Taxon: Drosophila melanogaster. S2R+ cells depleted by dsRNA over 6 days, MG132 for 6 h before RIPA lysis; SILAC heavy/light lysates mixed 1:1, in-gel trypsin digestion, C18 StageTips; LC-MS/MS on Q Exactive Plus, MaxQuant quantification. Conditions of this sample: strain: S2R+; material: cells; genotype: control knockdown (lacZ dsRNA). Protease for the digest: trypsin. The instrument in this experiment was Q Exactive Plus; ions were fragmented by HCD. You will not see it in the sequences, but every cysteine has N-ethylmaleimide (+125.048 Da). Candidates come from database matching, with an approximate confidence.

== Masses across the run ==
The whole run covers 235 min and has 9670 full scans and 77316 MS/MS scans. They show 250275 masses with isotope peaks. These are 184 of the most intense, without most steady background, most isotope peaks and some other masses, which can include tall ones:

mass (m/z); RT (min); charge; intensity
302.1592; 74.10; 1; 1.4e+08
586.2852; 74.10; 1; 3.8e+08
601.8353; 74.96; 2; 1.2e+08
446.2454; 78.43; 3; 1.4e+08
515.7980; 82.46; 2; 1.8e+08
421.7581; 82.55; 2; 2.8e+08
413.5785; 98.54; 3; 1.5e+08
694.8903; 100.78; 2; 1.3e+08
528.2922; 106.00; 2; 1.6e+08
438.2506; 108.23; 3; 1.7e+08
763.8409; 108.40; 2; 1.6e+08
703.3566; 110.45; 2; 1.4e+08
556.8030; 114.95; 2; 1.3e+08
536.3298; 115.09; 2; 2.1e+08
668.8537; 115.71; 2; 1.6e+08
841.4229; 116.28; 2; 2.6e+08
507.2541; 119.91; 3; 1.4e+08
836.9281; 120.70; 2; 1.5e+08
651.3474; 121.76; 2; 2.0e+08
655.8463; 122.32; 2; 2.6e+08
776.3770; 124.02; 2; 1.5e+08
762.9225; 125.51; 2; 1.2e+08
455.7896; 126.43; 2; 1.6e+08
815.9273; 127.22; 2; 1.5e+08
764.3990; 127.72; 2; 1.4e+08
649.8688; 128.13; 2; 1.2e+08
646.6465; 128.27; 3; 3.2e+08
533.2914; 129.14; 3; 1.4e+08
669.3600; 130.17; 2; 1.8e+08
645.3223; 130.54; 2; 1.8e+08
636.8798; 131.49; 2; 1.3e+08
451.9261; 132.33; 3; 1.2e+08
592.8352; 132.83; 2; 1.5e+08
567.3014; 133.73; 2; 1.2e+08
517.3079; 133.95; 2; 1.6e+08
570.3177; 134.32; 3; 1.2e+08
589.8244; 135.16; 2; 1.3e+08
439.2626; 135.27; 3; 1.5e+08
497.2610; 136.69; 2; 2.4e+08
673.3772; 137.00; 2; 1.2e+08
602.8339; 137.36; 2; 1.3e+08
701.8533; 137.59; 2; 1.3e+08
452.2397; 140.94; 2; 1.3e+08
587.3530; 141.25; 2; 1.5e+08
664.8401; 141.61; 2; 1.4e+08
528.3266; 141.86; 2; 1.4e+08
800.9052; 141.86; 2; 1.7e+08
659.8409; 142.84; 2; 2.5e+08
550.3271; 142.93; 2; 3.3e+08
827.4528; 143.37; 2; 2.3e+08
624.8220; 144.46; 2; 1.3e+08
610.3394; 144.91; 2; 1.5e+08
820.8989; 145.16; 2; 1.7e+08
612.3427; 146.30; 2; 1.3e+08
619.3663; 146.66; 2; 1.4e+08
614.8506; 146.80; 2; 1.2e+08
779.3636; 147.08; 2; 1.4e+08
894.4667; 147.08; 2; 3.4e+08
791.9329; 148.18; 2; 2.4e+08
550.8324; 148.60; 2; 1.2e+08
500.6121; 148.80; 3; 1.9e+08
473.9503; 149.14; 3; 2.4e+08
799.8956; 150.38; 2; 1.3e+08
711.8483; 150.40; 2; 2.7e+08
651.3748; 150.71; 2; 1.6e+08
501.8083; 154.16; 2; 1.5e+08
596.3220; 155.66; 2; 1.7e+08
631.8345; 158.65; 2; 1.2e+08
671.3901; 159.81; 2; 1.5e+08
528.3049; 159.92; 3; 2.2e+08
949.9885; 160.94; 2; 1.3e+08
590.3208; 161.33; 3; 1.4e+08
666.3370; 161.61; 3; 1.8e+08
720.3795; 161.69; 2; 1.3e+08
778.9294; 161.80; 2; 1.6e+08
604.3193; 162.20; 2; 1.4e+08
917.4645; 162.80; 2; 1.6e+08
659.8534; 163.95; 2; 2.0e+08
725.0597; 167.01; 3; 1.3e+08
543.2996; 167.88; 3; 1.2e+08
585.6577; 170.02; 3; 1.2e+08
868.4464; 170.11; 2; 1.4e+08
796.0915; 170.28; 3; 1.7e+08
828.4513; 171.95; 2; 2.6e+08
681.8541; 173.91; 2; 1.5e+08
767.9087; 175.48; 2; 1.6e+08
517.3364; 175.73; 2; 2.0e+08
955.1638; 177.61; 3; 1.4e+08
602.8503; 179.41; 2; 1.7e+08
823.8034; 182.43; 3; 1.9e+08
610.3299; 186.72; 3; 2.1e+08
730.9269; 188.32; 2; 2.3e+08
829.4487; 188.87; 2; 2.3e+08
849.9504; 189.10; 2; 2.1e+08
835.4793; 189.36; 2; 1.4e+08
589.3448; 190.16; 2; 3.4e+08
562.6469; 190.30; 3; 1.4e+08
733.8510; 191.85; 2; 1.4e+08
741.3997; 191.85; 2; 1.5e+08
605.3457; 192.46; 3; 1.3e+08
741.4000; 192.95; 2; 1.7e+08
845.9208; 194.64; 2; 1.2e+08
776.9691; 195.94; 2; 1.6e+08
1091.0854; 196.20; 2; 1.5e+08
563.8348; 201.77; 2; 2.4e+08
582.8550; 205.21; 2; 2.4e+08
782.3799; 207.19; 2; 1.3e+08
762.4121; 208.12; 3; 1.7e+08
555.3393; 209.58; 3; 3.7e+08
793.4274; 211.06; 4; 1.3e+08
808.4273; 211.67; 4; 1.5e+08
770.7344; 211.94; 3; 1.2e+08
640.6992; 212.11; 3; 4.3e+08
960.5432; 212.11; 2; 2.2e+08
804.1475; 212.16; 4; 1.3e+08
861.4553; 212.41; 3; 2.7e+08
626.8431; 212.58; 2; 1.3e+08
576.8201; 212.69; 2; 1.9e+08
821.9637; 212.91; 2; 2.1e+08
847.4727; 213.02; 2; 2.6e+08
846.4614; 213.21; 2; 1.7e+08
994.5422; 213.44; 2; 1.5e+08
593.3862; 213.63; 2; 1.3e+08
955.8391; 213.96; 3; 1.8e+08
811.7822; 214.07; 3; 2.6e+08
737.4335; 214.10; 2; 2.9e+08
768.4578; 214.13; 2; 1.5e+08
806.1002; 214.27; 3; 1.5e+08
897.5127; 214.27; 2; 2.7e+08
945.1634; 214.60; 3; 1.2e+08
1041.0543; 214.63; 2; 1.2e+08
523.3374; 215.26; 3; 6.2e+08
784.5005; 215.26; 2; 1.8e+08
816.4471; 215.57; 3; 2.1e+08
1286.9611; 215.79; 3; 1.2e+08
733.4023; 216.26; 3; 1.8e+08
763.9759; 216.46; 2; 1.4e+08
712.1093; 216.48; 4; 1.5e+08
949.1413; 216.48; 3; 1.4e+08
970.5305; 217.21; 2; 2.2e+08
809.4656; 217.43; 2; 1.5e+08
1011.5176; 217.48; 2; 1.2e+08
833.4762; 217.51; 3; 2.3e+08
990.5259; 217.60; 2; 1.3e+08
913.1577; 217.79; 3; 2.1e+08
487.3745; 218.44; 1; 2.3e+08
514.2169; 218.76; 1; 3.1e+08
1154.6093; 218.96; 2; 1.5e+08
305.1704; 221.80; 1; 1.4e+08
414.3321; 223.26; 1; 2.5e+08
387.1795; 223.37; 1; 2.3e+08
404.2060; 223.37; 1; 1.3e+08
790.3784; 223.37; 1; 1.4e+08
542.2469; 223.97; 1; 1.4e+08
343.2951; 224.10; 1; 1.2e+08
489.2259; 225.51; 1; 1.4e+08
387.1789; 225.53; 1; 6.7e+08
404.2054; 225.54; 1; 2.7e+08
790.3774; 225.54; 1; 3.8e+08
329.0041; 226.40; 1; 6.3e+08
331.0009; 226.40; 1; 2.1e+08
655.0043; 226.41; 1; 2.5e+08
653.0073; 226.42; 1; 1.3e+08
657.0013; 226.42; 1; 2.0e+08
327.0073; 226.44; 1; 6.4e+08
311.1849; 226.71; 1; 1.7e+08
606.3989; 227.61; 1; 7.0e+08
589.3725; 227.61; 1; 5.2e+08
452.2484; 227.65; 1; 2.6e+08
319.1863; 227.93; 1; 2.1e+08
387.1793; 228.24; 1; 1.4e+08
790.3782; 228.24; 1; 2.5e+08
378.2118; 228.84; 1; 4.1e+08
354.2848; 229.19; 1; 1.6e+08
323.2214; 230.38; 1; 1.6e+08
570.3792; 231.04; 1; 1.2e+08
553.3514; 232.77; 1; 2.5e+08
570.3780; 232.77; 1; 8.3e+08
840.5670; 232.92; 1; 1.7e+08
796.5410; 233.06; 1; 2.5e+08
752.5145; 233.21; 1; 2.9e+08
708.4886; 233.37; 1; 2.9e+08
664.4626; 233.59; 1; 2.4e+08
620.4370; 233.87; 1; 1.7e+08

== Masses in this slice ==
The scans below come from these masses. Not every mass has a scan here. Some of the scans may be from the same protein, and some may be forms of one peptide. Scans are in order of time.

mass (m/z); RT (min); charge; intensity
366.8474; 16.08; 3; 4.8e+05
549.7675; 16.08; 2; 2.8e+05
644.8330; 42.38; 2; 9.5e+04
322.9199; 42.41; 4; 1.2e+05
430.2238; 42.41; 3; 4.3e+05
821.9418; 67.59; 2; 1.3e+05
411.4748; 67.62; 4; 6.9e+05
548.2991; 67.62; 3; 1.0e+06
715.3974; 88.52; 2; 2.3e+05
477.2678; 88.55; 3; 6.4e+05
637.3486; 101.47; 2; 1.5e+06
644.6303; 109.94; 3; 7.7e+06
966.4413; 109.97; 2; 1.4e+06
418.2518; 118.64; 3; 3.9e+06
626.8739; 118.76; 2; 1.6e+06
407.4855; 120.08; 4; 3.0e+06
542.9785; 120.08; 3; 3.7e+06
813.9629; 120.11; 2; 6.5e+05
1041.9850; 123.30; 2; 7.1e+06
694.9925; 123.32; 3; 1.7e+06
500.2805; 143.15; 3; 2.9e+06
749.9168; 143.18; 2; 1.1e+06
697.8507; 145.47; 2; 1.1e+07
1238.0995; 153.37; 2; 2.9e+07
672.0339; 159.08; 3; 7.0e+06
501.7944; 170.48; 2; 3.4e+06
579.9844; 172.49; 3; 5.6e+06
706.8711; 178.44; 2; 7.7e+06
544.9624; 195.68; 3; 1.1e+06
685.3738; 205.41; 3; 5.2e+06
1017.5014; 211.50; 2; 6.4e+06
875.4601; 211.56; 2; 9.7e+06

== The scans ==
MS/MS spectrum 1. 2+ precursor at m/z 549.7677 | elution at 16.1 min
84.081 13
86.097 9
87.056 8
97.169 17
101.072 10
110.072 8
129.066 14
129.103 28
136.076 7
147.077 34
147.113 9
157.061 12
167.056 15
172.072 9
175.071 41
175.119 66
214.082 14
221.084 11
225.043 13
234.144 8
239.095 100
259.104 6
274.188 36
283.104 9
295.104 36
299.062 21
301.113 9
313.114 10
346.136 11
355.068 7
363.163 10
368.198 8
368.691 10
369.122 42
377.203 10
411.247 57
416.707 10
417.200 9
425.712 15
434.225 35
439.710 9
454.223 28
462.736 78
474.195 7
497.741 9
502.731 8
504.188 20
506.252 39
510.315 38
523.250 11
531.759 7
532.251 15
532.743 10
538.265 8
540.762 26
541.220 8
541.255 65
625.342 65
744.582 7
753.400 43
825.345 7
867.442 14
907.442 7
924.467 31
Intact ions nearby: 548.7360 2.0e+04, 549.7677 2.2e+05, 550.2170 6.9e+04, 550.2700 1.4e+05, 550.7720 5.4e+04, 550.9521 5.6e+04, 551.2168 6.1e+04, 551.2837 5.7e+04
Peak annotations:
mz,ion
462.736,y8 2+
175.119,y1
541.255,precursor-NH3 2+
625.342,y5
411.247,y3
753.400,y6
175.071,b2
506.252,y9 2+
510.315,y4
274.188,y2
434.225,y7 2+
147.077,a2
924.467,y8
454.223,y8-NH3 2+
540.762,precursor-H2O 2+
425.712,y7-NH3 2+
214.082,b3-H2O
867.442,y7
157.061,b2-H2O
346.136,b4
377.203,y6 2+
101.072,immonium Q
368.691,y6-NH3 2+
172.072,int(GN)
497.741,y9-NH3 2+
110.072,immonium H
368.198,y6-H2O 2+
87.056,immonium N
825.345,b8
907.442,y8-NH3
474.195,b5
259.104,int(SGN)
Plausible peptides:
1) SSGNQDVHVR: high
From: Receptor mediated endocytosis 8, isoform A (Rme-8, A1Z7S0)

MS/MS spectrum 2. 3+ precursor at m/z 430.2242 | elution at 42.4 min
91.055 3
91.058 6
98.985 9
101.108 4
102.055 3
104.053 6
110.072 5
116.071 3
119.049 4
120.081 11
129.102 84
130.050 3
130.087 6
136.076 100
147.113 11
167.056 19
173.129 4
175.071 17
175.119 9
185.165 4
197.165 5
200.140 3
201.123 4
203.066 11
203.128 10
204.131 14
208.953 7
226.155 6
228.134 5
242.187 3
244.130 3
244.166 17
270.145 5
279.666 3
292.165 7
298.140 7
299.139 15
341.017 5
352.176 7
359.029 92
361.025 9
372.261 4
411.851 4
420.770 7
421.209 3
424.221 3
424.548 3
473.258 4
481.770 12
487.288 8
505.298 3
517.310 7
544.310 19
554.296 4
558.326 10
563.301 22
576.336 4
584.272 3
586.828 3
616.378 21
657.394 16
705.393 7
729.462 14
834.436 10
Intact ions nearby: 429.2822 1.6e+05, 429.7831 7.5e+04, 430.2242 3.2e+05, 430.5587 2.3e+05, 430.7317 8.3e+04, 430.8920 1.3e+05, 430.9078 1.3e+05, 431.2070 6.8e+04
Peak annotations:
mz,ion
136.076,immonium Y
129.102,y1-H2O
563.301,y9 2+
244.166,y2
299.139,a2
481.770,y8 2+
120.081,immonium F
147.113,y1
834.436,y7
558.326,y5
487.288,y4
705.393,y6
226.155,y2-H2O
130.087,y1-NH3
101.108,immonium K
372.261,y3
473.258,y8-NH3 2+
554.296,y9-H2O 2+
279.666,y5 2+
424.548,precursor-NH3 3+
424.221,precursor-H2O 3+
421.209,int(YKE)
584.272,b4
102.055,immonium E
Plausible peptides:
1) YYKEFADKPK: high
From: Receptor mediated endocytosis 8, isoform A (Rme-8, A1Z7S0)

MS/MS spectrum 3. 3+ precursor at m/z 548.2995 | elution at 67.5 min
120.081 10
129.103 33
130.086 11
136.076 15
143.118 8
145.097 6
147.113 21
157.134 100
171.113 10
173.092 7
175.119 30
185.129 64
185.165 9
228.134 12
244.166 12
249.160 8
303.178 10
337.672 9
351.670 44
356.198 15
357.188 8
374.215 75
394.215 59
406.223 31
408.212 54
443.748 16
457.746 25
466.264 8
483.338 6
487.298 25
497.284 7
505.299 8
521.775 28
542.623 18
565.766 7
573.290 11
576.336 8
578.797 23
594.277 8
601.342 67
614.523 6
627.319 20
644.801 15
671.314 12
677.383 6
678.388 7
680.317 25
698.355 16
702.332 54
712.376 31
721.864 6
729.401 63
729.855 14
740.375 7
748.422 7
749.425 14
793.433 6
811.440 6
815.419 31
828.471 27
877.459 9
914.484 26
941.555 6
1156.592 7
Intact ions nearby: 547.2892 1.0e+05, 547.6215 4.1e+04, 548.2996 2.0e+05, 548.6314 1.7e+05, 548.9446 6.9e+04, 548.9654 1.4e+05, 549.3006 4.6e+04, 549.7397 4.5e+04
Peak annotations:
mz,ion
157.134,a2
374.215,y3
601.342,y5
185.129,b2
729.401,y6
702.332,b6
408.212,b7 2+
351.670,b6 2+
712.376,y6-NH3
406.223,y7-NH3 2+
815.419,b7
175.119,y1
521.775,b9 2+
828.471,y7
914.484,b8
457.746,b8 2+
487.298,y4
578.797,b10 2+
542.623,precursor-NH3 3+
228.134,int(LN)
573.290,b5
303.178,y2
357.188,y3-NH3
1156.592,b10
811.440,y7-NH3
941.555,y8
Plausible peptides:
1) ALNHHEIVQNIAQR: high
From: Receptor mediated endocytosis 8, isoform A (Rme-8, A1Z7S0)

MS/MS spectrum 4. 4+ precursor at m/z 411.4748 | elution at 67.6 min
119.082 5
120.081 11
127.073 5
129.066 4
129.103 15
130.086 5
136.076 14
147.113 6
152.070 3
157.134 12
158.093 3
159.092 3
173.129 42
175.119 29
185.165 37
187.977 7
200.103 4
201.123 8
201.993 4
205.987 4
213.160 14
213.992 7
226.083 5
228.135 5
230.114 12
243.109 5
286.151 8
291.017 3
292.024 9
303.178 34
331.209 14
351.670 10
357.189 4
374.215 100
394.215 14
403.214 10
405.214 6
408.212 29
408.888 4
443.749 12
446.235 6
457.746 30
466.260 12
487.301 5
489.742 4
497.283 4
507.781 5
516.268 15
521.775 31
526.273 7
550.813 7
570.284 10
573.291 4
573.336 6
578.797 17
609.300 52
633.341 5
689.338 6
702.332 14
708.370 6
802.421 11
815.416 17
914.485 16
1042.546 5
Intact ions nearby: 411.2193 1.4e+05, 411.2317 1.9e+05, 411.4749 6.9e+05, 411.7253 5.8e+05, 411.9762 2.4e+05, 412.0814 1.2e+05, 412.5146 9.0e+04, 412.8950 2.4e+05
Same neutral mass as scan 3, in a different charge state and at about the same time. Recurring here: scan 3's b8, b8 2+, b9 2+, b10 2+, y1, y2, y3 and y4.
Peak annotations:
mz,ion
374.215,y3
185.165,int(IV-CO)
303.178,y2
521.775,b9 2+
457.746,b8 2+
408.212,b7 2+
175.119,y1
578.797,b10 2+
815.416,b7
914.485,b8
213.160,int(IV)
702.332,b6
157.134,a2
570.284,b10-NH3 2+
351.670,b6 2+
286.151,y2-NH3
487.301,y4
243.109,int(QN)
1042.546,b9
228.135,int(LN)
200.103,int(AQ)
573.291,b5
357.189,y3-NH3
158.093,y1-NH3
Plausible peptides:
1) ALNHHEIVQNIAQR: high
From: Receptor mediated endocytosis 8, isoform A (Rme-8, A1Z7S0)

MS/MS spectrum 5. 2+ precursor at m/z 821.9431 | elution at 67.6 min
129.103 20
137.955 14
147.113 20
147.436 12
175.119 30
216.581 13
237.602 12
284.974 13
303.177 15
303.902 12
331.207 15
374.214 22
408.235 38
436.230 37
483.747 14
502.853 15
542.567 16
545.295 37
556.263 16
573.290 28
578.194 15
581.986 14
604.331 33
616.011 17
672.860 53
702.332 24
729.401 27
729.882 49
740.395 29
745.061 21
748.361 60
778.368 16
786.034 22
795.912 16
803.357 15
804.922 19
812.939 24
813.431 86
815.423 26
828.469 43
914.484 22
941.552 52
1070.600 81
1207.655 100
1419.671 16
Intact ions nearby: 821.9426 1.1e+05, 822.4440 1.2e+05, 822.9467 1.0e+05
The same neutral mass as scan 4, in a different charge state and at about the same time. Recurring here: that scan's b5, b6, b7, b8, y1, y2 and y3.
Peak annotations:
mz,ion
1207.655,y10
813.431,precursor-NH3 2+
1070.600,y9
672.860,y11 2+
941.552,y8
729.882,y12 2+
828.469,y7
408.235,a4
545.295,a5
436.230,b4
604.331,y10 2+
175.119,y1
573.290,b5
729.401,y6
815.423,b7
812.939,precursor-H2O 2+
702.332,b6
374.214,y3
914.484,b8
556.263,b5-NH3
303.177,y2
Plausible peptides:
1) ALNHHEIVQNIAQR: high
From: Receptor mediated endocytosis 8, isoform A (Rme-8, A1Z7S0)

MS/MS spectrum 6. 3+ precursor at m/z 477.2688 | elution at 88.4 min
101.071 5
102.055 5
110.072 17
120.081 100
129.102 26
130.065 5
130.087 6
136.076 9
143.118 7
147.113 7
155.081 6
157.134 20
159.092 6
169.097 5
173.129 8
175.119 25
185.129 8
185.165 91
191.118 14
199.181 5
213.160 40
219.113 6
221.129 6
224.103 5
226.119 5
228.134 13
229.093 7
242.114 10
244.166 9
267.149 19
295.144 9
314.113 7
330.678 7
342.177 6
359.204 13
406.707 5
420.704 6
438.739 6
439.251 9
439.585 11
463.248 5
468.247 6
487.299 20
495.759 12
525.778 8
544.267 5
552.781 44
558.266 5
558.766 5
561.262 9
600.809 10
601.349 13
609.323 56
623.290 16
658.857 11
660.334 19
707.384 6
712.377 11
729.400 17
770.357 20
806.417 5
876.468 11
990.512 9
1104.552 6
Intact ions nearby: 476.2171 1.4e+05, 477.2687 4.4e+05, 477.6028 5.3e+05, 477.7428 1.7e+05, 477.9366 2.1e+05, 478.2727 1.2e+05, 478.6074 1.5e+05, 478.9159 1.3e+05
Peak annotations:
mz,ion
120.081,immonium F
185.165,a2
609.323,y10 2+
552.781,y9 2+
213.160,b2
175.119,y1
487.299,y4
729.400,y6
228.134,int(IN)
495.759,y8 2+
876.468,y7
712.377,y6-NH3
658.857,y11 2+
600.809,y10-NH3 2+
990.512,y8
229.093,int(NN)
438.739,y7 2+
1104.552,y9
342.177,int(INN)
101.071,immonium Q
544.267,y9-NH3 2+
Plausible peptides:
1) LVINNFQNPSKR: high
From: Receptor mediated endocytosis 8, isoform A (Rme-8, A1Z7S0)

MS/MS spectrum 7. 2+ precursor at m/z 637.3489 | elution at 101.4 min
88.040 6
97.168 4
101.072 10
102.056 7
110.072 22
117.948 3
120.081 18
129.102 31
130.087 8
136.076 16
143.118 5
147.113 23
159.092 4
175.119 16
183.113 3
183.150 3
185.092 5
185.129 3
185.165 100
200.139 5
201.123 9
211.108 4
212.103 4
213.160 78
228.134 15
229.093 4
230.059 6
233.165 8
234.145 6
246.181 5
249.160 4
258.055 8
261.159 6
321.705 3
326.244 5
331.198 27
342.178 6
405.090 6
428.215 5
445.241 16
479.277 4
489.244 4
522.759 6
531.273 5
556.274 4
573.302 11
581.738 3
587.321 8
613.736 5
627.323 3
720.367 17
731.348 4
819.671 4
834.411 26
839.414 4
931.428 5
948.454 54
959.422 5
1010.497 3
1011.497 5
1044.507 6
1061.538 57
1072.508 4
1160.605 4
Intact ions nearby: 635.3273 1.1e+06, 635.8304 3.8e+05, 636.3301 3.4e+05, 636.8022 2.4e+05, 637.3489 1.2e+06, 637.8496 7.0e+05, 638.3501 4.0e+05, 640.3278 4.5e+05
Compared with scan 6, the neutral mass is about 156.10 Da lighter. The peaks in common include scan 6's b2. Moved by the same mass: that scan's y4 to 331.198 (y3 here), y6 to 573.302 (y5 here), y7 to 720.367 (y6 here), y8 to 834.411 (y7 here), y9 to 948.454 (y8 here).
Peak annotations:
mz,ion
185.165,a2
213.160,b2
1061.538,y9
948.454,y8
129.102,y1-H2O
331.198,y3
834.411,y7
147.113,y1
120.081,immonium F
720.367,y6
445.241,y4
228.134,int(IN)
573.302,y5
101.072,immonium Q
130.087,y1-NH3
1044.507,y9-NH3
234.145,y2
522.759,y9-NH3 2+
342.178,int(INN)
326.244,b3
200.139,int(IN-CO)
185.092,int(PS)
531.273,y9 2+
428.215,y4-NH3
931.428,y8-NH3
556.274,y5-NH3
1160.605,y10
212.103,int(NP)
229.093,int(NN)
489.244,int(INNF)
Plausible peptides:
1) LVINNFQNPSK: high
From: Receptor mediated endocytosis 8, isoform A (Rme-8, A1Z7S0)

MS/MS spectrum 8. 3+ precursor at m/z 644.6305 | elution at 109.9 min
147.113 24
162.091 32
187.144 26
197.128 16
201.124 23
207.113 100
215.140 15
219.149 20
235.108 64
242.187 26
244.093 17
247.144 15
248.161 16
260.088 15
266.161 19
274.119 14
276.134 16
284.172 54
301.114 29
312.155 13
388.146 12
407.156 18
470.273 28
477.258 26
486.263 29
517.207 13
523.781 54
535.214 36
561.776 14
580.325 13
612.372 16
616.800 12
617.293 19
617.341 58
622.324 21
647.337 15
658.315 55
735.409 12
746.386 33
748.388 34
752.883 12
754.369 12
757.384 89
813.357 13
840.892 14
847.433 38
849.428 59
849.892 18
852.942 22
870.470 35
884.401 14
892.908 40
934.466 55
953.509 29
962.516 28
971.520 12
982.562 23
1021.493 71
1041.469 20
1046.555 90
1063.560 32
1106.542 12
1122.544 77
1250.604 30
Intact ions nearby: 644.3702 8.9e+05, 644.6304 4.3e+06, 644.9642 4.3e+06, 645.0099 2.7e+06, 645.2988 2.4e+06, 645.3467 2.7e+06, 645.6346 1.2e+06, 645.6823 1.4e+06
Peak annotations:
mz,ion
207.113,a2
1122.544,y10
1021.493,y9
235.108,b2
617.341,y5
934.466,y8
284.172,y2
892.908,y16 2+
847.433,y7
535.214,b5
746.386,y6
1250.604,y11
301.114,int(GDQ)
470.273,y4
147.113,y1
617.293,y11-NH3 2+
266.161,y2-H2O
407.156,b4
244.093,int(DQ)
276.134,int(QF)
260.088,int(SGD)
274.119,b3-H2O
561.776,y10 2+
517.207,b5-H2O
388.146,int(SGDQ)
616.800,y11-H2O 2+
754.369,y13-H2O 2+
Plausible peptides:
1) FSGDQFQTSSTEFSVHK: high
From: Receptor mediated endocytosis 8, isoform A (Rme-8, A1Z7S0)

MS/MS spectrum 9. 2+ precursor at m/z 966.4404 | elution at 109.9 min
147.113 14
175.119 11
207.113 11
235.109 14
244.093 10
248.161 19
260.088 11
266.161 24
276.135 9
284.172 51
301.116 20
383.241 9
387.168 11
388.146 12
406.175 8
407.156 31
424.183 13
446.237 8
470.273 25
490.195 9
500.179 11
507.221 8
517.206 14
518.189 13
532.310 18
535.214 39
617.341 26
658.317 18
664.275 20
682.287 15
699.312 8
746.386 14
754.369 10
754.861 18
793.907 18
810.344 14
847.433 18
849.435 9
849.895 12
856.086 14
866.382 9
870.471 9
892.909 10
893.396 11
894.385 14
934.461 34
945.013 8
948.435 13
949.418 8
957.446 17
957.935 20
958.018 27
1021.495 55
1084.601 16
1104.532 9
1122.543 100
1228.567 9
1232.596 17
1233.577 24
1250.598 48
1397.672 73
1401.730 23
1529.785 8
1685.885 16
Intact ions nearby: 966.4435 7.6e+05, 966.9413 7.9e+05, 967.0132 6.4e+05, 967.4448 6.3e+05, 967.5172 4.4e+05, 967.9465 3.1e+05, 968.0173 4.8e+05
The same neutral mass as scan 8, in a different charge state and at about the same time. Shared peaks include that scan's y5, y6, y7, y8, y9, y10, y11 and y16 2+.
Peak annotations:
mz,ion
1122.543,y10
1397.672,y12
1021.495,y9
284.172,y2
1250.598,y11
535.214,b5
934.461,y8
407.156,b4
617.341,y5
470.273,y4
266.161,y2-H2O
1233.577,y11-NH3
664.275,b6-H2O
957.935,precursor-NH3 2+
301.116,int(GDQ)
754.861,y13-NH3 2+
847.433,y7
957.446,precursor-H2O 2+
1232.596,y11-H2O
682.287,b6
235.109,b2
517.206,b5-H2O
746.386,y6
810.344,b7
147.113,y1
518.189,b5-NH3
388.146,int(SGDQ)
260.088,int(SGD)
893.396,b16 2+
207.113,a2
244.093,int(DQ)
892.909,y16 2+
754.369,y13-H2O 2+
383.241,y3
276.135,int(QF)
1104.532,y10-H2O
507.221,a5
Plausible peptides:
1) FSGDQFQTSSTEFSVHK: high
From: Receptor mediated endocytosis 8, isoform A (Rme-8, A1Z7S0)

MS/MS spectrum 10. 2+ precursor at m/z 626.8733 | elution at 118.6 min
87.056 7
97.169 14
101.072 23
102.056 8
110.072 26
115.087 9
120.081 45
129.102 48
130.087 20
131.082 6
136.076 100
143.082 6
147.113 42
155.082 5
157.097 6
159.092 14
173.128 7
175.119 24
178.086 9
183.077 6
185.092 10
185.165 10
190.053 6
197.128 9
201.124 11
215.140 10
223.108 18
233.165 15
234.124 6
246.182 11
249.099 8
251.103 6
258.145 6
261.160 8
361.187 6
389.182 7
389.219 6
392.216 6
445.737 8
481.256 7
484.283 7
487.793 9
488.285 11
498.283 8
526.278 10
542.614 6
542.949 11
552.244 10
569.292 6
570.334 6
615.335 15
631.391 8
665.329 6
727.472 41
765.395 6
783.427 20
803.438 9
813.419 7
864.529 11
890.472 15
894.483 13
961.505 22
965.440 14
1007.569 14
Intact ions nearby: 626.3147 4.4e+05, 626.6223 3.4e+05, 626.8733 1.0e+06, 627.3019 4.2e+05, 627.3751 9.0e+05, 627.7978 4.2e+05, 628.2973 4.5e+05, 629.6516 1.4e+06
Peak annotations:
mz,ion
129.102,y1-H2O
120.081,immonium F
147.113,y1
727.472,y7
110.072,immonium H
101.072,immonium Q
130.087,y1-NH3
233.165,a2
1007.569,b9
894.483,b8
864.529,y8
488.285,y9-NH3 2+
246.182,y2
526.278,b4
487.793,y9-H2O 2+
261.160,b2
498.283,a4
389.219,b3
570.334,y10 2+
Plausible peptides:
1) LFQHPSLAIVK: high
From: Receptor mediated endocytosis 8, isoform A (Rme-8, A1Z7S0)

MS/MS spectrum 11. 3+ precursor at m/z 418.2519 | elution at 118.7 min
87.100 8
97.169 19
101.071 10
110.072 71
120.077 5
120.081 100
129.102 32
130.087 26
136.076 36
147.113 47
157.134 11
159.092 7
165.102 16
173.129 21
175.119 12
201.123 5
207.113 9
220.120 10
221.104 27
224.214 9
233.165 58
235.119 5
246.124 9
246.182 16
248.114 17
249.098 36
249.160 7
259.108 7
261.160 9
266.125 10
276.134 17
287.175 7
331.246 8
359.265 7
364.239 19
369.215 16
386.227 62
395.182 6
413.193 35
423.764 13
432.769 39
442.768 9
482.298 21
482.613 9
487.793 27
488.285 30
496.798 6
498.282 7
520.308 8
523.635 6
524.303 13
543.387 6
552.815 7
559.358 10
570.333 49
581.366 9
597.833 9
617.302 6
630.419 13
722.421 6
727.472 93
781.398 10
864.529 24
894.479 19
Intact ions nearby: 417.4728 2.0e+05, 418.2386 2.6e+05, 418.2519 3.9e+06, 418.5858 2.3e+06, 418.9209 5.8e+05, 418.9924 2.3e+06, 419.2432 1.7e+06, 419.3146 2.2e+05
The same neutral mass as scan 10, at another charge and at about the same time. Recurring here: scan 10's b2, b8, y1, y2, y7, y8 and y10 2+.
Peak annotations:
mz,ion
120.081,immonium F
727.472,y7
110.072,immonium H
233.165,a2
570.333,y10 2+
147.113,y1
432.769,y8 2+
413.193,int(FQH)
129.102,y1-H2O
488.285,y9-NH3 2+
487.793,y9-H2O 2+
130.087,y1-NH3
864.529,y8
173.129,int(SL-CO)
482.298,int(PSLAI)
894.479,b8
364.239,y7 2+
276.134,int(FQ)
369.215,int(PSLA)
246.182,y2
423.764,y8-H2O 2+
630.419,y6
266.125,int(QH)
101.071,immonium Q
581.366,int(PSLAIV)
261.160,b2
359.265,y3
543.387,y5
496.798,y9 2+
235.119,int(HP)
201.123,int(SL)
Plausible peptides:
1) LFQHPSLAIVK: high
From: Receptor mediated endocytosis 8, isoform A (Rme-8, A1Z7S0)

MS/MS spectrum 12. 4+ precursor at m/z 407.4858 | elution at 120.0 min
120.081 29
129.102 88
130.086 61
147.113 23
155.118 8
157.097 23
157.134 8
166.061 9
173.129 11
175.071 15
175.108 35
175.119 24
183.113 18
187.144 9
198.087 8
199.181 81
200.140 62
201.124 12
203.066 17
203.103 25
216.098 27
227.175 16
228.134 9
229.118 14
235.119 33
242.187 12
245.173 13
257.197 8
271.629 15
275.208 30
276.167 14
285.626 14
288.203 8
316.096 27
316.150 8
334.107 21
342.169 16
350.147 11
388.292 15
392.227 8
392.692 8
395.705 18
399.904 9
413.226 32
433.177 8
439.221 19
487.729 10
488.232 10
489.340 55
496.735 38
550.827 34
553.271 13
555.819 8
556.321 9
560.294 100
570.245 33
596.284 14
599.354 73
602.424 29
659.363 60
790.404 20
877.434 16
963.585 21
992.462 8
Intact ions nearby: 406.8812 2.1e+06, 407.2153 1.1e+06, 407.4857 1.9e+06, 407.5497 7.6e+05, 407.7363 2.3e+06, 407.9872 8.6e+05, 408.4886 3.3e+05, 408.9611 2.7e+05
Peak annotations:
mz,ion
129.102,y1-H2O
599.354,y10 2+
130.086,y1-NH3
489.340,y4
175.108,a2
550.827,y9 2+
275.208,y2
602.424,y5
120.081,immonium F
203.103,b2
147.113,y1
963.585,y8
388.292,y3
596.284,int(PHDFV)
245.173,y4 2+
350.147,int(PHD)
399.904,y10 3+
257.197,y2-H2O
Plausible peptides:
1) TTNIPHDFVITIKK: high
From: Receptor mediated endocytosis 8, isoform A (Rme-8, A1Z7S0)
Further peaks fit a co-eluting peptide: LLDSMVFHTR [z=3] - y1 175.119, b2 227.175, y2 276.167, y3 413.226, y4 560.294, y5 659.363, y6 790.404, y7 877.434, y8 992.462

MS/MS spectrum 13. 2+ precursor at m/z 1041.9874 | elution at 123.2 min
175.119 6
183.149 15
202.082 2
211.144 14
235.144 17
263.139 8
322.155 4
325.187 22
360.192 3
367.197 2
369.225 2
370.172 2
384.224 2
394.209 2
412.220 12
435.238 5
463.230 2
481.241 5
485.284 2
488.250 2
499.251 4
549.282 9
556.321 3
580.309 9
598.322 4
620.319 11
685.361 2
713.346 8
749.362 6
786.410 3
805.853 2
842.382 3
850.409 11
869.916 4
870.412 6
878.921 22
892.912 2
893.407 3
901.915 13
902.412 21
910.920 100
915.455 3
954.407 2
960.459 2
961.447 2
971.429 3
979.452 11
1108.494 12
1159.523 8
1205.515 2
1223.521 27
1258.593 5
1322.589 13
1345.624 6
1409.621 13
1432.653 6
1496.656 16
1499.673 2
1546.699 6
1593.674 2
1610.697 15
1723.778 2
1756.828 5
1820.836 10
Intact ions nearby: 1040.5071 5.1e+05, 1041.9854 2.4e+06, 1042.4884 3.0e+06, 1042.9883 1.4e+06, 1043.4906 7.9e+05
Peak annotations:
mz,ion
910.920,y16 2+
1223.521,y10
878.921,y16-CH4SO 2+
325.187,int(PLN)
902.412,y16-NH3 2+
235.144,a2
1496.656,y13
183.149,int(PL-CO)
1610.697,y14
211.144,int(PL)
901.915,y16-H2O 2+
1322.589,y11
1409.621,y12
412.220,int(PLNS)
1108.494,y9
620.319,y5
850.409,y7
979.452,y8
1820.836,y16
549.282,y4
263.139,b2
1159.523,y10-CH4SO
175.119,y1
749.362,y6
1546.699,y14-CH4SO
1345.624,y12-CH4SO
1432.653,y13-CH4SO
1258.593,y11-CH4SO
1756.828,y16-CH4SO
435.238,y3
322.155,y2
598.322,int(PLNSSV)
499.251,int(PLNSS)
360.192,b3
786.410,y7-CH4SO
556.321,y5-CH4SO
915.455,y8-CH4SO
1593.674,y14-NH3
1723.778,y15
485.284,y4-CH4SO
202.082,int(NS)
805.853,y14 2+
685.361,y6-CH4SO
960.459,y17 2+
961.447,y8-H2O
1205.515,y10-H2O
Plausible peptides:
1) YVPLNSSVDEETEANLM[+15.9949]R: high
From: Receptor mediated endocytosis 8, isoform A (Rme-8, A1Z7S0)

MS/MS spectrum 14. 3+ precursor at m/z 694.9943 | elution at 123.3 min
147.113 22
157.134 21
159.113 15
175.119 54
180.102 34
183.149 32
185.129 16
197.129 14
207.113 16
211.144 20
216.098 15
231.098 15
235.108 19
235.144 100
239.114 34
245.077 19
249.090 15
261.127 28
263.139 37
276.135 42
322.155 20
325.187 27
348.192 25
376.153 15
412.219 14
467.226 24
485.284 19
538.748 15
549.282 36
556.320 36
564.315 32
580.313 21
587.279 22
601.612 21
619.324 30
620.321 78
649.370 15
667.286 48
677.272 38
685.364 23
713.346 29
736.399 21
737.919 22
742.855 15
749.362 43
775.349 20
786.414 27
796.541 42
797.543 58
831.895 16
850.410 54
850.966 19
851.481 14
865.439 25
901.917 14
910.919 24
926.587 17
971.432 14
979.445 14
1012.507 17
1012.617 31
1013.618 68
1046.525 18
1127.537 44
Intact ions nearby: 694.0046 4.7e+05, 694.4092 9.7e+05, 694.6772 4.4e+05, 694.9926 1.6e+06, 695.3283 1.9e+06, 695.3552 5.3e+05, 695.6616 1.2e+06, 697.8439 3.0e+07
The same neutral mass as scan 13, in a different charge state and at about the same time. Shared peaks include scan 13's y1, y2, y4, y5, y6, y7, y8 and y16 2+.
Peak annotations:
mz,ion
235.144,a2
620.321,y5
175.119,y1
850.410,y7
749.362,y6
263.139,b2
556.320,y5-CH4SO
549.282,y4
325.187,int(PLN)
786.414,y7-CH4SO
910.919,y16 2+
685.364,y6-CH4SO
322.155,y2
485.284,y4-CH4SO
979.445,y8
412.219,int(PLNS)
901.917,y16-H2O 2+
Plausible peptides:
1) YVPLNSSVDEETEANLM[+15.9949]R: fairly high
From: Receptor mediated endocytosis 8, isoform A (Rme-8, A1Z7S0)

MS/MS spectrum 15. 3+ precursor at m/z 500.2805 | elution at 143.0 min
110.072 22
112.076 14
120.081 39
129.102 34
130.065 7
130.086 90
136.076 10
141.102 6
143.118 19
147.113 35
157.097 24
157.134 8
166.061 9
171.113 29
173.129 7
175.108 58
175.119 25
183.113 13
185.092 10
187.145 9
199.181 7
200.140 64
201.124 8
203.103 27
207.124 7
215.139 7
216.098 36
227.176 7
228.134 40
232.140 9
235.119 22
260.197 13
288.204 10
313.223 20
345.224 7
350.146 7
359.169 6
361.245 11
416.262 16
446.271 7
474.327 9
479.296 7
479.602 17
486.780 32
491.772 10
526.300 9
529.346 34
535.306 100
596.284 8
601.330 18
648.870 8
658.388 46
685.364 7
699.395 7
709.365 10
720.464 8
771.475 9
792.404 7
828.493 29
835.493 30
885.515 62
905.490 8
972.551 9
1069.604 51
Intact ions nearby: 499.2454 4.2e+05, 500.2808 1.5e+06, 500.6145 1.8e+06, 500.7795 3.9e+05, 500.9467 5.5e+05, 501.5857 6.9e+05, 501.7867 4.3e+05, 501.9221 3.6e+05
Relative to scan 12, the neutral mass is about 128.09 Da lighter. Shared peaks include scan 12's b2 and y1. Moved by the same mass, divided by the ion's charge: that scan's y3 to 260.197 (y2 here), y4 to 361.245 (y3 here), y5 to 474.327 (y4 here), y8 to 835.493 (y7 here), y9 2+ to 486.780 (y8 2+ here).
Peak annotations:
mz,ion
535.306,y9 2+
130.086,y1-NH3
200.140,int(NI-CO)
175.108,a2
1069.604,y9
228.134,int(NI)
120.081,immonium F
216.098,int(TN)
147.113,y1
129.102,y1-H2O
486.780,y8 2+
835.493,y7
203.103,b2
235.119,int(PH)
110.072,immonium H
260.197,y2
361.245,y3
185.092,b2-H2O
709.365,int(PHDFVI)
187.145,int(IT-CO)
526.300,y9-H2O 2+
972.551,y8
474.327,y4
720.464,y6
648.870,y11 2+
596.284,int(PHDFV)
350.146,int(PHD)
207.124,int(PH-CO)
699.395,y12 2+
215.139,int(IT)
Plausible peptides:
1) TTNIPHDFVITIK: high
From: Receptor mediated endocytosis 8, isoform A (Rme-8, A1Z7S0)

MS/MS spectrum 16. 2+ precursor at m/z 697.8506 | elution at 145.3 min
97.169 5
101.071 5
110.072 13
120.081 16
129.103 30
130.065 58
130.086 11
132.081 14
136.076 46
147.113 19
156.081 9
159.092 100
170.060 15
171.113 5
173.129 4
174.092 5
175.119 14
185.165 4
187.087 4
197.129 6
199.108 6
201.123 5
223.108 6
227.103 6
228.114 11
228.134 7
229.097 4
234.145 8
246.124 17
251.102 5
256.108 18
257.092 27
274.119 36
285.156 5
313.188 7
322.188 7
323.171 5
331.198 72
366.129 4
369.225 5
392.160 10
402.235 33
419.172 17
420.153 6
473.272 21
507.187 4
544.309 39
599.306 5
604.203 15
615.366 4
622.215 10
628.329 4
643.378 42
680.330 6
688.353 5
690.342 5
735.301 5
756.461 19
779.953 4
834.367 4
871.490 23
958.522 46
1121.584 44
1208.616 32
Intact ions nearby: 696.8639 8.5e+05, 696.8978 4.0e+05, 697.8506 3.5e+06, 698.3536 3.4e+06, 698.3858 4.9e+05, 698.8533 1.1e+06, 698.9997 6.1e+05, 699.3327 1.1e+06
Peak annotations:
mz,ion
159.092,immonium W
331.198,y3
136.076,immonium Y
958.522,y10
1121.584,y11
643.378,y7
544.309,y6
274.119,b2
402.235,y4
1208.616,y12
129.103,y1-H2O
871.490,y9
473.272,y5
147.113,y1
756.461,y8
256.108,b2-H2O
246.124,a2
419.172,b3-H2O
130.086,y1-NH3
234.145,y2
313.188,y3-H2O
223.108,int(SY-CO)
251.102,int(SY)
171.113,int(VA)
366.129,int(YSD)
Plausible peptides:
1) WSYSDIVAAAPSK: high
From: Receptor mediated endocytosis 8, isoform A (Rme-8, A1Z7S0)

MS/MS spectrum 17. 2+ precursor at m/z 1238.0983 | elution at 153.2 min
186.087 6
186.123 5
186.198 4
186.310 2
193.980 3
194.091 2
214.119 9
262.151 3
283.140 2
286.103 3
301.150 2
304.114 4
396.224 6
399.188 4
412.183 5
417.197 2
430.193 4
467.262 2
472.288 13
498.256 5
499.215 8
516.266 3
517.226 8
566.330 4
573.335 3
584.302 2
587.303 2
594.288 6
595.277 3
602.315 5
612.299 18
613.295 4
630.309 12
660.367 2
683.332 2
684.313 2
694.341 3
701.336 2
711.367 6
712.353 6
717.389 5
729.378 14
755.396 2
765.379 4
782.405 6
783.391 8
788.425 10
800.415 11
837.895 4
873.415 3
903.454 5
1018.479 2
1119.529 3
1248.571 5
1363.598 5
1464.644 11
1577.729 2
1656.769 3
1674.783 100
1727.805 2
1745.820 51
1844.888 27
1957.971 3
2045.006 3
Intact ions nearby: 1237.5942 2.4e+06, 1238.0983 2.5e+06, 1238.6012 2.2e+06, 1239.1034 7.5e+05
Peak annotations: none
Plausible peptides: unknown

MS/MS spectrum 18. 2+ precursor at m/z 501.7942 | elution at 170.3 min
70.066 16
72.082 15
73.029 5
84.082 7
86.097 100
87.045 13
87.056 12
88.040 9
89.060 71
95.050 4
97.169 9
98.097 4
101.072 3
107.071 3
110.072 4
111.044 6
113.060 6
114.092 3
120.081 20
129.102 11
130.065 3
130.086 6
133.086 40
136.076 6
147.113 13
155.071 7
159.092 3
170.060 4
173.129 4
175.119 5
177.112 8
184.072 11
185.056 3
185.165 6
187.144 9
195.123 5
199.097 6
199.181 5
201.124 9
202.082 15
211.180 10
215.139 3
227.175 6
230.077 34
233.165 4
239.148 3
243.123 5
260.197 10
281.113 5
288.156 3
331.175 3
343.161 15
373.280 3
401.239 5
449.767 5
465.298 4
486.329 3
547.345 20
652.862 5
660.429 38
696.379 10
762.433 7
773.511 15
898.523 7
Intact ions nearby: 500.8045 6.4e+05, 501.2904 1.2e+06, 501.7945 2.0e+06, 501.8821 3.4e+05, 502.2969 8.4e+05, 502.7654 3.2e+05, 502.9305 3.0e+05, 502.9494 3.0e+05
Peak annotations:
mz,ion
86.097,immonium L/I
660.429,y6
230.077,b2
547.345,y5
773.511,y7
202.082,a2
343.161,b3
147.113,y1
87.056,a1
129.102,y1-H2O
260.197,y2
88.040,immonium D
84.082,immonium K-NH3
130.086,y1-NH3
401.239,int(ILSS)
288.156,int(LSS)
373.280,y3
Plausible peptides:
1) NDILSSILK: high
From: Receptor mediated endocytosis 8, isoform A (Rme-8, A1Z7S0)

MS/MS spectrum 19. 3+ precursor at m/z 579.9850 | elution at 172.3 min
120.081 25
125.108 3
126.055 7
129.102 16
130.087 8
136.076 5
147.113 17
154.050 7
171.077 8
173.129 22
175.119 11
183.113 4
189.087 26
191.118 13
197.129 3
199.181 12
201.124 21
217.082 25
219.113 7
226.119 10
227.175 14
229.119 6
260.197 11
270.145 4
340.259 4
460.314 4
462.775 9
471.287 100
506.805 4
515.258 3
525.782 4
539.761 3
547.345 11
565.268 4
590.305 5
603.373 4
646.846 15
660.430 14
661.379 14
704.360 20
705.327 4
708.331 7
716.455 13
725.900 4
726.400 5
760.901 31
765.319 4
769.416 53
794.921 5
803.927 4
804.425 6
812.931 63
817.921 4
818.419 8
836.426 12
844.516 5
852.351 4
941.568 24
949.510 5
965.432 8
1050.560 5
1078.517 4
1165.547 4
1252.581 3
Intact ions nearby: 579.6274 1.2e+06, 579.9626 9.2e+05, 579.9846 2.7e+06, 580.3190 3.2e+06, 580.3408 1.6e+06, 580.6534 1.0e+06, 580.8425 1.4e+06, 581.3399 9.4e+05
Against scan 18, this peptide measures about 735.36 Da heavier. Recurring here: scan 18's y1, y2, y5 and y6. Shifted by that mass: that scan's b2 to 965.432 (b8 here), b3 to 1078.517 (b9 here).
Peak annotations:
mz,ion
812.931,y14 2+
769.416,y13 2+
760.901,y13-NH3 2+
173.129,a2
201.124,b2
147.113,y1
129.102,y1-H2O
661.379,y11 2+
660.430,y6
260.197,y2
547.345,y5
130.087,y1-NH3
965.432,b8
804.425,y14-NH3 2+
726.400,y12 2+ iso1
136.076,immonium Y
1078.517,b9
803.927,y14-H2O 2+
725.900,y12 2+
183.113,b2-H2O
270.145,b3-H2O
460.314,y4
539.761,b9 2+
Plausible peptides:
1) LSSEYRNDILSSILK: high
From: Receptor mediated endocytosis 8, isoform A (Rme-8, A1Z7S0)

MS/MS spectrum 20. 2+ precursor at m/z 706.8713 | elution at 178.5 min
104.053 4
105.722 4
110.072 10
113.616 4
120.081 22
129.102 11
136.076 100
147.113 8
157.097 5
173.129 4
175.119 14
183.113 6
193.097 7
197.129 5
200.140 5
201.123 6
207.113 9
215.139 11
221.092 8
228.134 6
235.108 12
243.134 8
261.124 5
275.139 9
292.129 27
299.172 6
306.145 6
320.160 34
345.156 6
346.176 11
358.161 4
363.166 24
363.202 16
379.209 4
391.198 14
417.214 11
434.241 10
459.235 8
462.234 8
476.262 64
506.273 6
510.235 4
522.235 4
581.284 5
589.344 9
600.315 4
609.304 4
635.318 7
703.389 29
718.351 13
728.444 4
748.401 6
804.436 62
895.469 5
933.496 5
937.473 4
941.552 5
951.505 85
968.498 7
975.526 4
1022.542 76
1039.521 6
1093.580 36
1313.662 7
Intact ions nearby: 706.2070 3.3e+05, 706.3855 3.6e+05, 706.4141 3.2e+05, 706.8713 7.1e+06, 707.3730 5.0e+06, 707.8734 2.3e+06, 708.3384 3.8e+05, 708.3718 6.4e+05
Peak annotations:
mz,ion
136.076,immonium Y
951.505,y8
1022.542,y9
476.262,y4
804.436,y7
1093.580,y10
320.160,b3
703.389,y6
292.129,int(GYA)
363.166,int(FTN)
120.081,immonium F
363.202,a4
175.119,y1
391.198,b4
235.108,int(YA)
129.102,a2
434.241,a5
589.344,y5
207.113,int(YA-CO)
221.092,int(GY)
459.235,y4-NH3
462.234,b5
1313.662,y12
193.097,int(GY-CO)
306.145,int(YAA)
345.156,int(FTN-H2O)
228.134,int(NL)
157.097,b2
200.140,int(NL-CO)
933.496,y8-H2O
379.209,y3
609.304,b6
937.473,b9
Plausible peptides:
1) VGYAAFTNLPGFR: high
From: Receptor mediated endocytosis 8, isoform A (Rme-8, A1Z7S0)

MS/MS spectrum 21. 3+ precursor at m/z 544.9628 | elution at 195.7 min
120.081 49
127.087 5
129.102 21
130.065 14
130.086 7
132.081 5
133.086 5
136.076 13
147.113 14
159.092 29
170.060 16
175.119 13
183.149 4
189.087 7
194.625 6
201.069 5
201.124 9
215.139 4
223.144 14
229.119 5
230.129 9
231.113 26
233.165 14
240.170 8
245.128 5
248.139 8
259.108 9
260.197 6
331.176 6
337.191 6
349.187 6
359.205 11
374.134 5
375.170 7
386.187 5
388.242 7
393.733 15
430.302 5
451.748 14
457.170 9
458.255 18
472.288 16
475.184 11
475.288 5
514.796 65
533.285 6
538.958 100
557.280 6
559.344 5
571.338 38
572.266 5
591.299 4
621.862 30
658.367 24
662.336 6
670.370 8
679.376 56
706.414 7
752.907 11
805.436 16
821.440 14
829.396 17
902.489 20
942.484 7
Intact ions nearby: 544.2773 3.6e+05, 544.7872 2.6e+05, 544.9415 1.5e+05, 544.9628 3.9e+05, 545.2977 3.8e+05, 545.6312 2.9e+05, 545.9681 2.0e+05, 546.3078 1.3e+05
Peak annotations:
mz,ion
538.958,precursor-H2O 3+
514.796,y9 2+
679.376,y12 2+
120.081,immonium F
571.338,y10 2+
621.862,y11 2+
458.255,y8 2+
393.733,y7 2+
175.119,y1
475.184,b4-NH3
752.907,y13 2+
259.108,b2-NH3
248.139,a2
670.370,y12-H2O 2+
388.242,y3
557.280,y5-NH3
194.625,y3 2+
337.191,y6 2+
374.134,b3-NH3
215.139,int(TL)
Plausible peptides:
1) QFDTLLELVADRGR: high
From: Receptor mediated endocytosis 8, isoform A (Rme-8, A1Z7S0)

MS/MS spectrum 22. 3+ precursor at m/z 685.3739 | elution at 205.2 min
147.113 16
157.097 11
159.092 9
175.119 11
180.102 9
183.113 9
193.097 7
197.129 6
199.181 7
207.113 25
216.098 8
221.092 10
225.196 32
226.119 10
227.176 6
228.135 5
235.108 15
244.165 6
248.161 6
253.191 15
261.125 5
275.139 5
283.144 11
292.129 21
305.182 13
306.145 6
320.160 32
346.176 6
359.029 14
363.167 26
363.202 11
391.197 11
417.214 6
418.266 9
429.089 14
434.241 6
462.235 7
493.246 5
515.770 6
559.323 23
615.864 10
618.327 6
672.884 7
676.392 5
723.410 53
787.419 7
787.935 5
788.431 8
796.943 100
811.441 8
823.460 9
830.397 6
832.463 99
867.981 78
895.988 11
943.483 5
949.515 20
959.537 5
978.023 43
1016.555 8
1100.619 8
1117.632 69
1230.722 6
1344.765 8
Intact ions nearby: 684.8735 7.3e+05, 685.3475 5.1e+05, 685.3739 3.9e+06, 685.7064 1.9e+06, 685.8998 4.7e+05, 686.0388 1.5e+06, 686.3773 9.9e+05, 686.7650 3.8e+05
Compared with scan 20, this peptide measures about 641.37 Da heavier. The peaks in common include that scan's b2, b3, b4 and b5. Moved by the same mass: that scan's y4 to 1117.632 (y10 here), y5 to 1230.722 (y11 here), y6 to 1344.765 (y12 here).
Peak annotations:
mz,ion
796.943,y14 2+
832.463,y15 2+
867.981,y16 2+
1117.632,y10
723.410,y13 2+
978.023,y18 2+
320.160,b3
363.167,int(FTN)
207.113,int(YA-CO)
559.323,y10 2+
292.129,int(GYA)
949.515,y17 2+
147.113,y1
235.108,int(YA)
305.182,y3
363.202,a4
157.097,b2
391.197,b4
221.092,int(GY)
615.864,y11 2+
418.266,y4
823.460,y15-H2O 2+
1344.765,y12
788.431,y14-NH3 2+
1100.619,y10-NH3
216.098,int(TN)
672.884,y12 2+
199.181,int(II-CO)
193.097,int(GY-CO)
462.235,b5
306.145,int(YAA)
248.161,y2
434.241,a5
227.176,int(II)
1230.722,y11
787.935,y14-H2O 2+
228.135,int(NL)
Plausible peptides:
1) VGYAAFTNLPGFREIIGTK: high
From: Receptor mediated endocytosis 8, isoform A (Rme-8, A1Z7S0)

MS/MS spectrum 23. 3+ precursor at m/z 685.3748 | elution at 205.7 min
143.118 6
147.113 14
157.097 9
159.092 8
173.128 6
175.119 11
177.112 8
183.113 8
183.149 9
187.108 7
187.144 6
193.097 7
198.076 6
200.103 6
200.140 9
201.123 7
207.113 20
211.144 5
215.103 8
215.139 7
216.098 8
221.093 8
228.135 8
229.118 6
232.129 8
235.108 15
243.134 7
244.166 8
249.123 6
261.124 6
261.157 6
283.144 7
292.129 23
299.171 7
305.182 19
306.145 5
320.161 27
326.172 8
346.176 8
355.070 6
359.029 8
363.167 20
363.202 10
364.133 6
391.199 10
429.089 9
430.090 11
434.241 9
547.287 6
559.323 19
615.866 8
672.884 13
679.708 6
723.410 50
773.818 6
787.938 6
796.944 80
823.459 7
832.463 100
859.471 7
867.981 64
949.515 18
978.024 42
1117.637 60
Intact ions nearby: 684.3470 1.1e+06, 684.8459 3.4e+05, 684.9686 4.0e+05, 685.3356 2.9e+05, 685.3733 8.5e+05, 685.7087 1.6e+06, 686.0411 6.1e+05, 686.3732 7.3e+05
Same precursor as scan 22 and at about the same time. Shared peaks include scan 22's y11 2+, y12 2+, y13 2+, y14 2+, y15 2+, y16 2+, y17 2+ and y18 2+.
Peak annotations:
mz,ion
832.463,y15 2+
796.944,y14 2+
867.981,y16 2+
1117.637,y10
723.410,y13 2+
978.024,y18 2+
320.161,b3
292.129,int(GYA)
207.113,int(YA-CO)
363.167,int(FTN)
559.323,y10 2+
305.182,y3
949.515,y17 2+
235.108,int(YA)
147.113,y1
672.884,y12 2+
363.202,a4
391.199,b4
200.140,int(NL-CO)
157.097,b2
183.149,int(LP-CO)
228.135,int(NL)
221.093,int(GY)
216.098,int(TN)
615.866,y11 2+
193.097,int(GY-CO)
201.123,y4-NH3 2+
243.134,int(EI)
823.459,y15-H2O 2+
859.471,y16-NH3 2+
215.139,int(EI-CO)
787.938,y14-H2O 2+
249.123,int(FT)
211.144,int(LP)
306.145,int(YAA)
Plausible peptides:
1) VGYAAFTNLPGFREIIGTK: high
From: Receptor mediated endocytosis 8, isoform A (Rme-8, A1Z7S0)

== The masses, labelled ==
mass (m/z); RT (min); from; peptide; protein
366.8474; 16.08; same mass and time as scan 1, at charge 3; SSGNQDVHVR; Rme-8
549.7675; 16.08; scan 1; SSGNQDVHVR; Rme-8
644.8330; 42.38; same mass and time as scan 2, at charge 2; YYKEFADKPK; Rme-8
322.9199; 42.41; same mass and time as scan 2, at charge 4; YYKEFADKPK; Rme-8
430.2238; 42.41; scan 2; YYKEFADKPK; Rme-8
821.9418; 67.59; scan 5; ALNHHEIVQNIAQR; Rme-8
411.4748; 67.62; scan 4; ALNHHEIVQNIAQR; Rme-8
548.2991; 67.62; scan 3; ALNHHEIVQNIAQR; Rme-8
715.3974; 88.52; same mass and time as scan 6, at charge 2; LVINNFQNPSKR; Rme-8
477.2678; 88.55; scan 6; LVINNFQNPSKR; Rme-8
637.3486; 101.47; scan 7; LVINNFQNPSK; Rme-8
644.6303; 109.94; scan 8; FSGDQFQTSSTEFSVHK; Rme-8
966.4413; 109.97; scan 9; FSGDQFQTSSTEFSVHK; Rme-8
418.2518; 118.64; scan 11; LFQHPSLAIVK; Rme-8
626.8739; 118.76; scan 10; LFQHPSLAIVK; Rme-8
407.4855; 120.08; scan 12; TTNIPHDFVITIKK; Rme-8
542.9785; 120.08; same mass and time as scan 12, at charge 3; TTNIPHDFVITIKK; Rme-8
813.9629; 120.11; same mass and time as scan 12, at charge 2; TTNIPHDFVITIKK; Rme-8
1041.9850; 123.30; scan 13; YVPLNSSVDEETEANLM[+15.9949]R; Rme-8
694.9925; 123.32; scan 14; YVPLNSSVDEETEANLM[+15.9949]R; Rme-8
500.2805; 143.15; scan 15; TTNIPHDFVITIK; Rme-8
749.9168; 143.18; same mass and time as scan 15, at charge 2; TTNIPHDFVITIK; Rme-8
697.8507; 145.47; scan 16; WSYSDIVAAAPSK; Rme-8
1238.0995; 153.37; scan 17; not assigned; -
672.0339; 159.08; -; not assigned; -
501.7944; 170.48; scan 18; NDILSSILK; Rme-8
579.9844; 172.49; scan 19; LSSEYRNDILSSILK; Rme-8
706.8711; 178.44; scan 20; VGYAAFTNLPGFR; Rme-8
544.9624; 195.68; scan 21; QFDTLLELVADRGR; Rme-8
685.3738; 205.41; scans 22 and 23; VGYAAFTNLPGFREIIGTK; Rme-8
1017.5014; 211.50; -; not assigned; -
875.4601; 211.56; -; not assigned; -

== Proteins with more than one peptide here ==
- Scans 1, 2, 3, 4, 5, 6, 7, 8, 9, 10, 11, 12, 13, 14, 15, 16, 18, 19, 20, 21, 22 and 23: 16 peptides of Receptor mediated endocytosis 8, isoform A (Rme-8, A1Z7S0). These scans cover residues 49-75, 84-108, 184-197, 226-242, 324-333, 343-372, 445-463, 556-569 and 574-584 of its 2408 residues.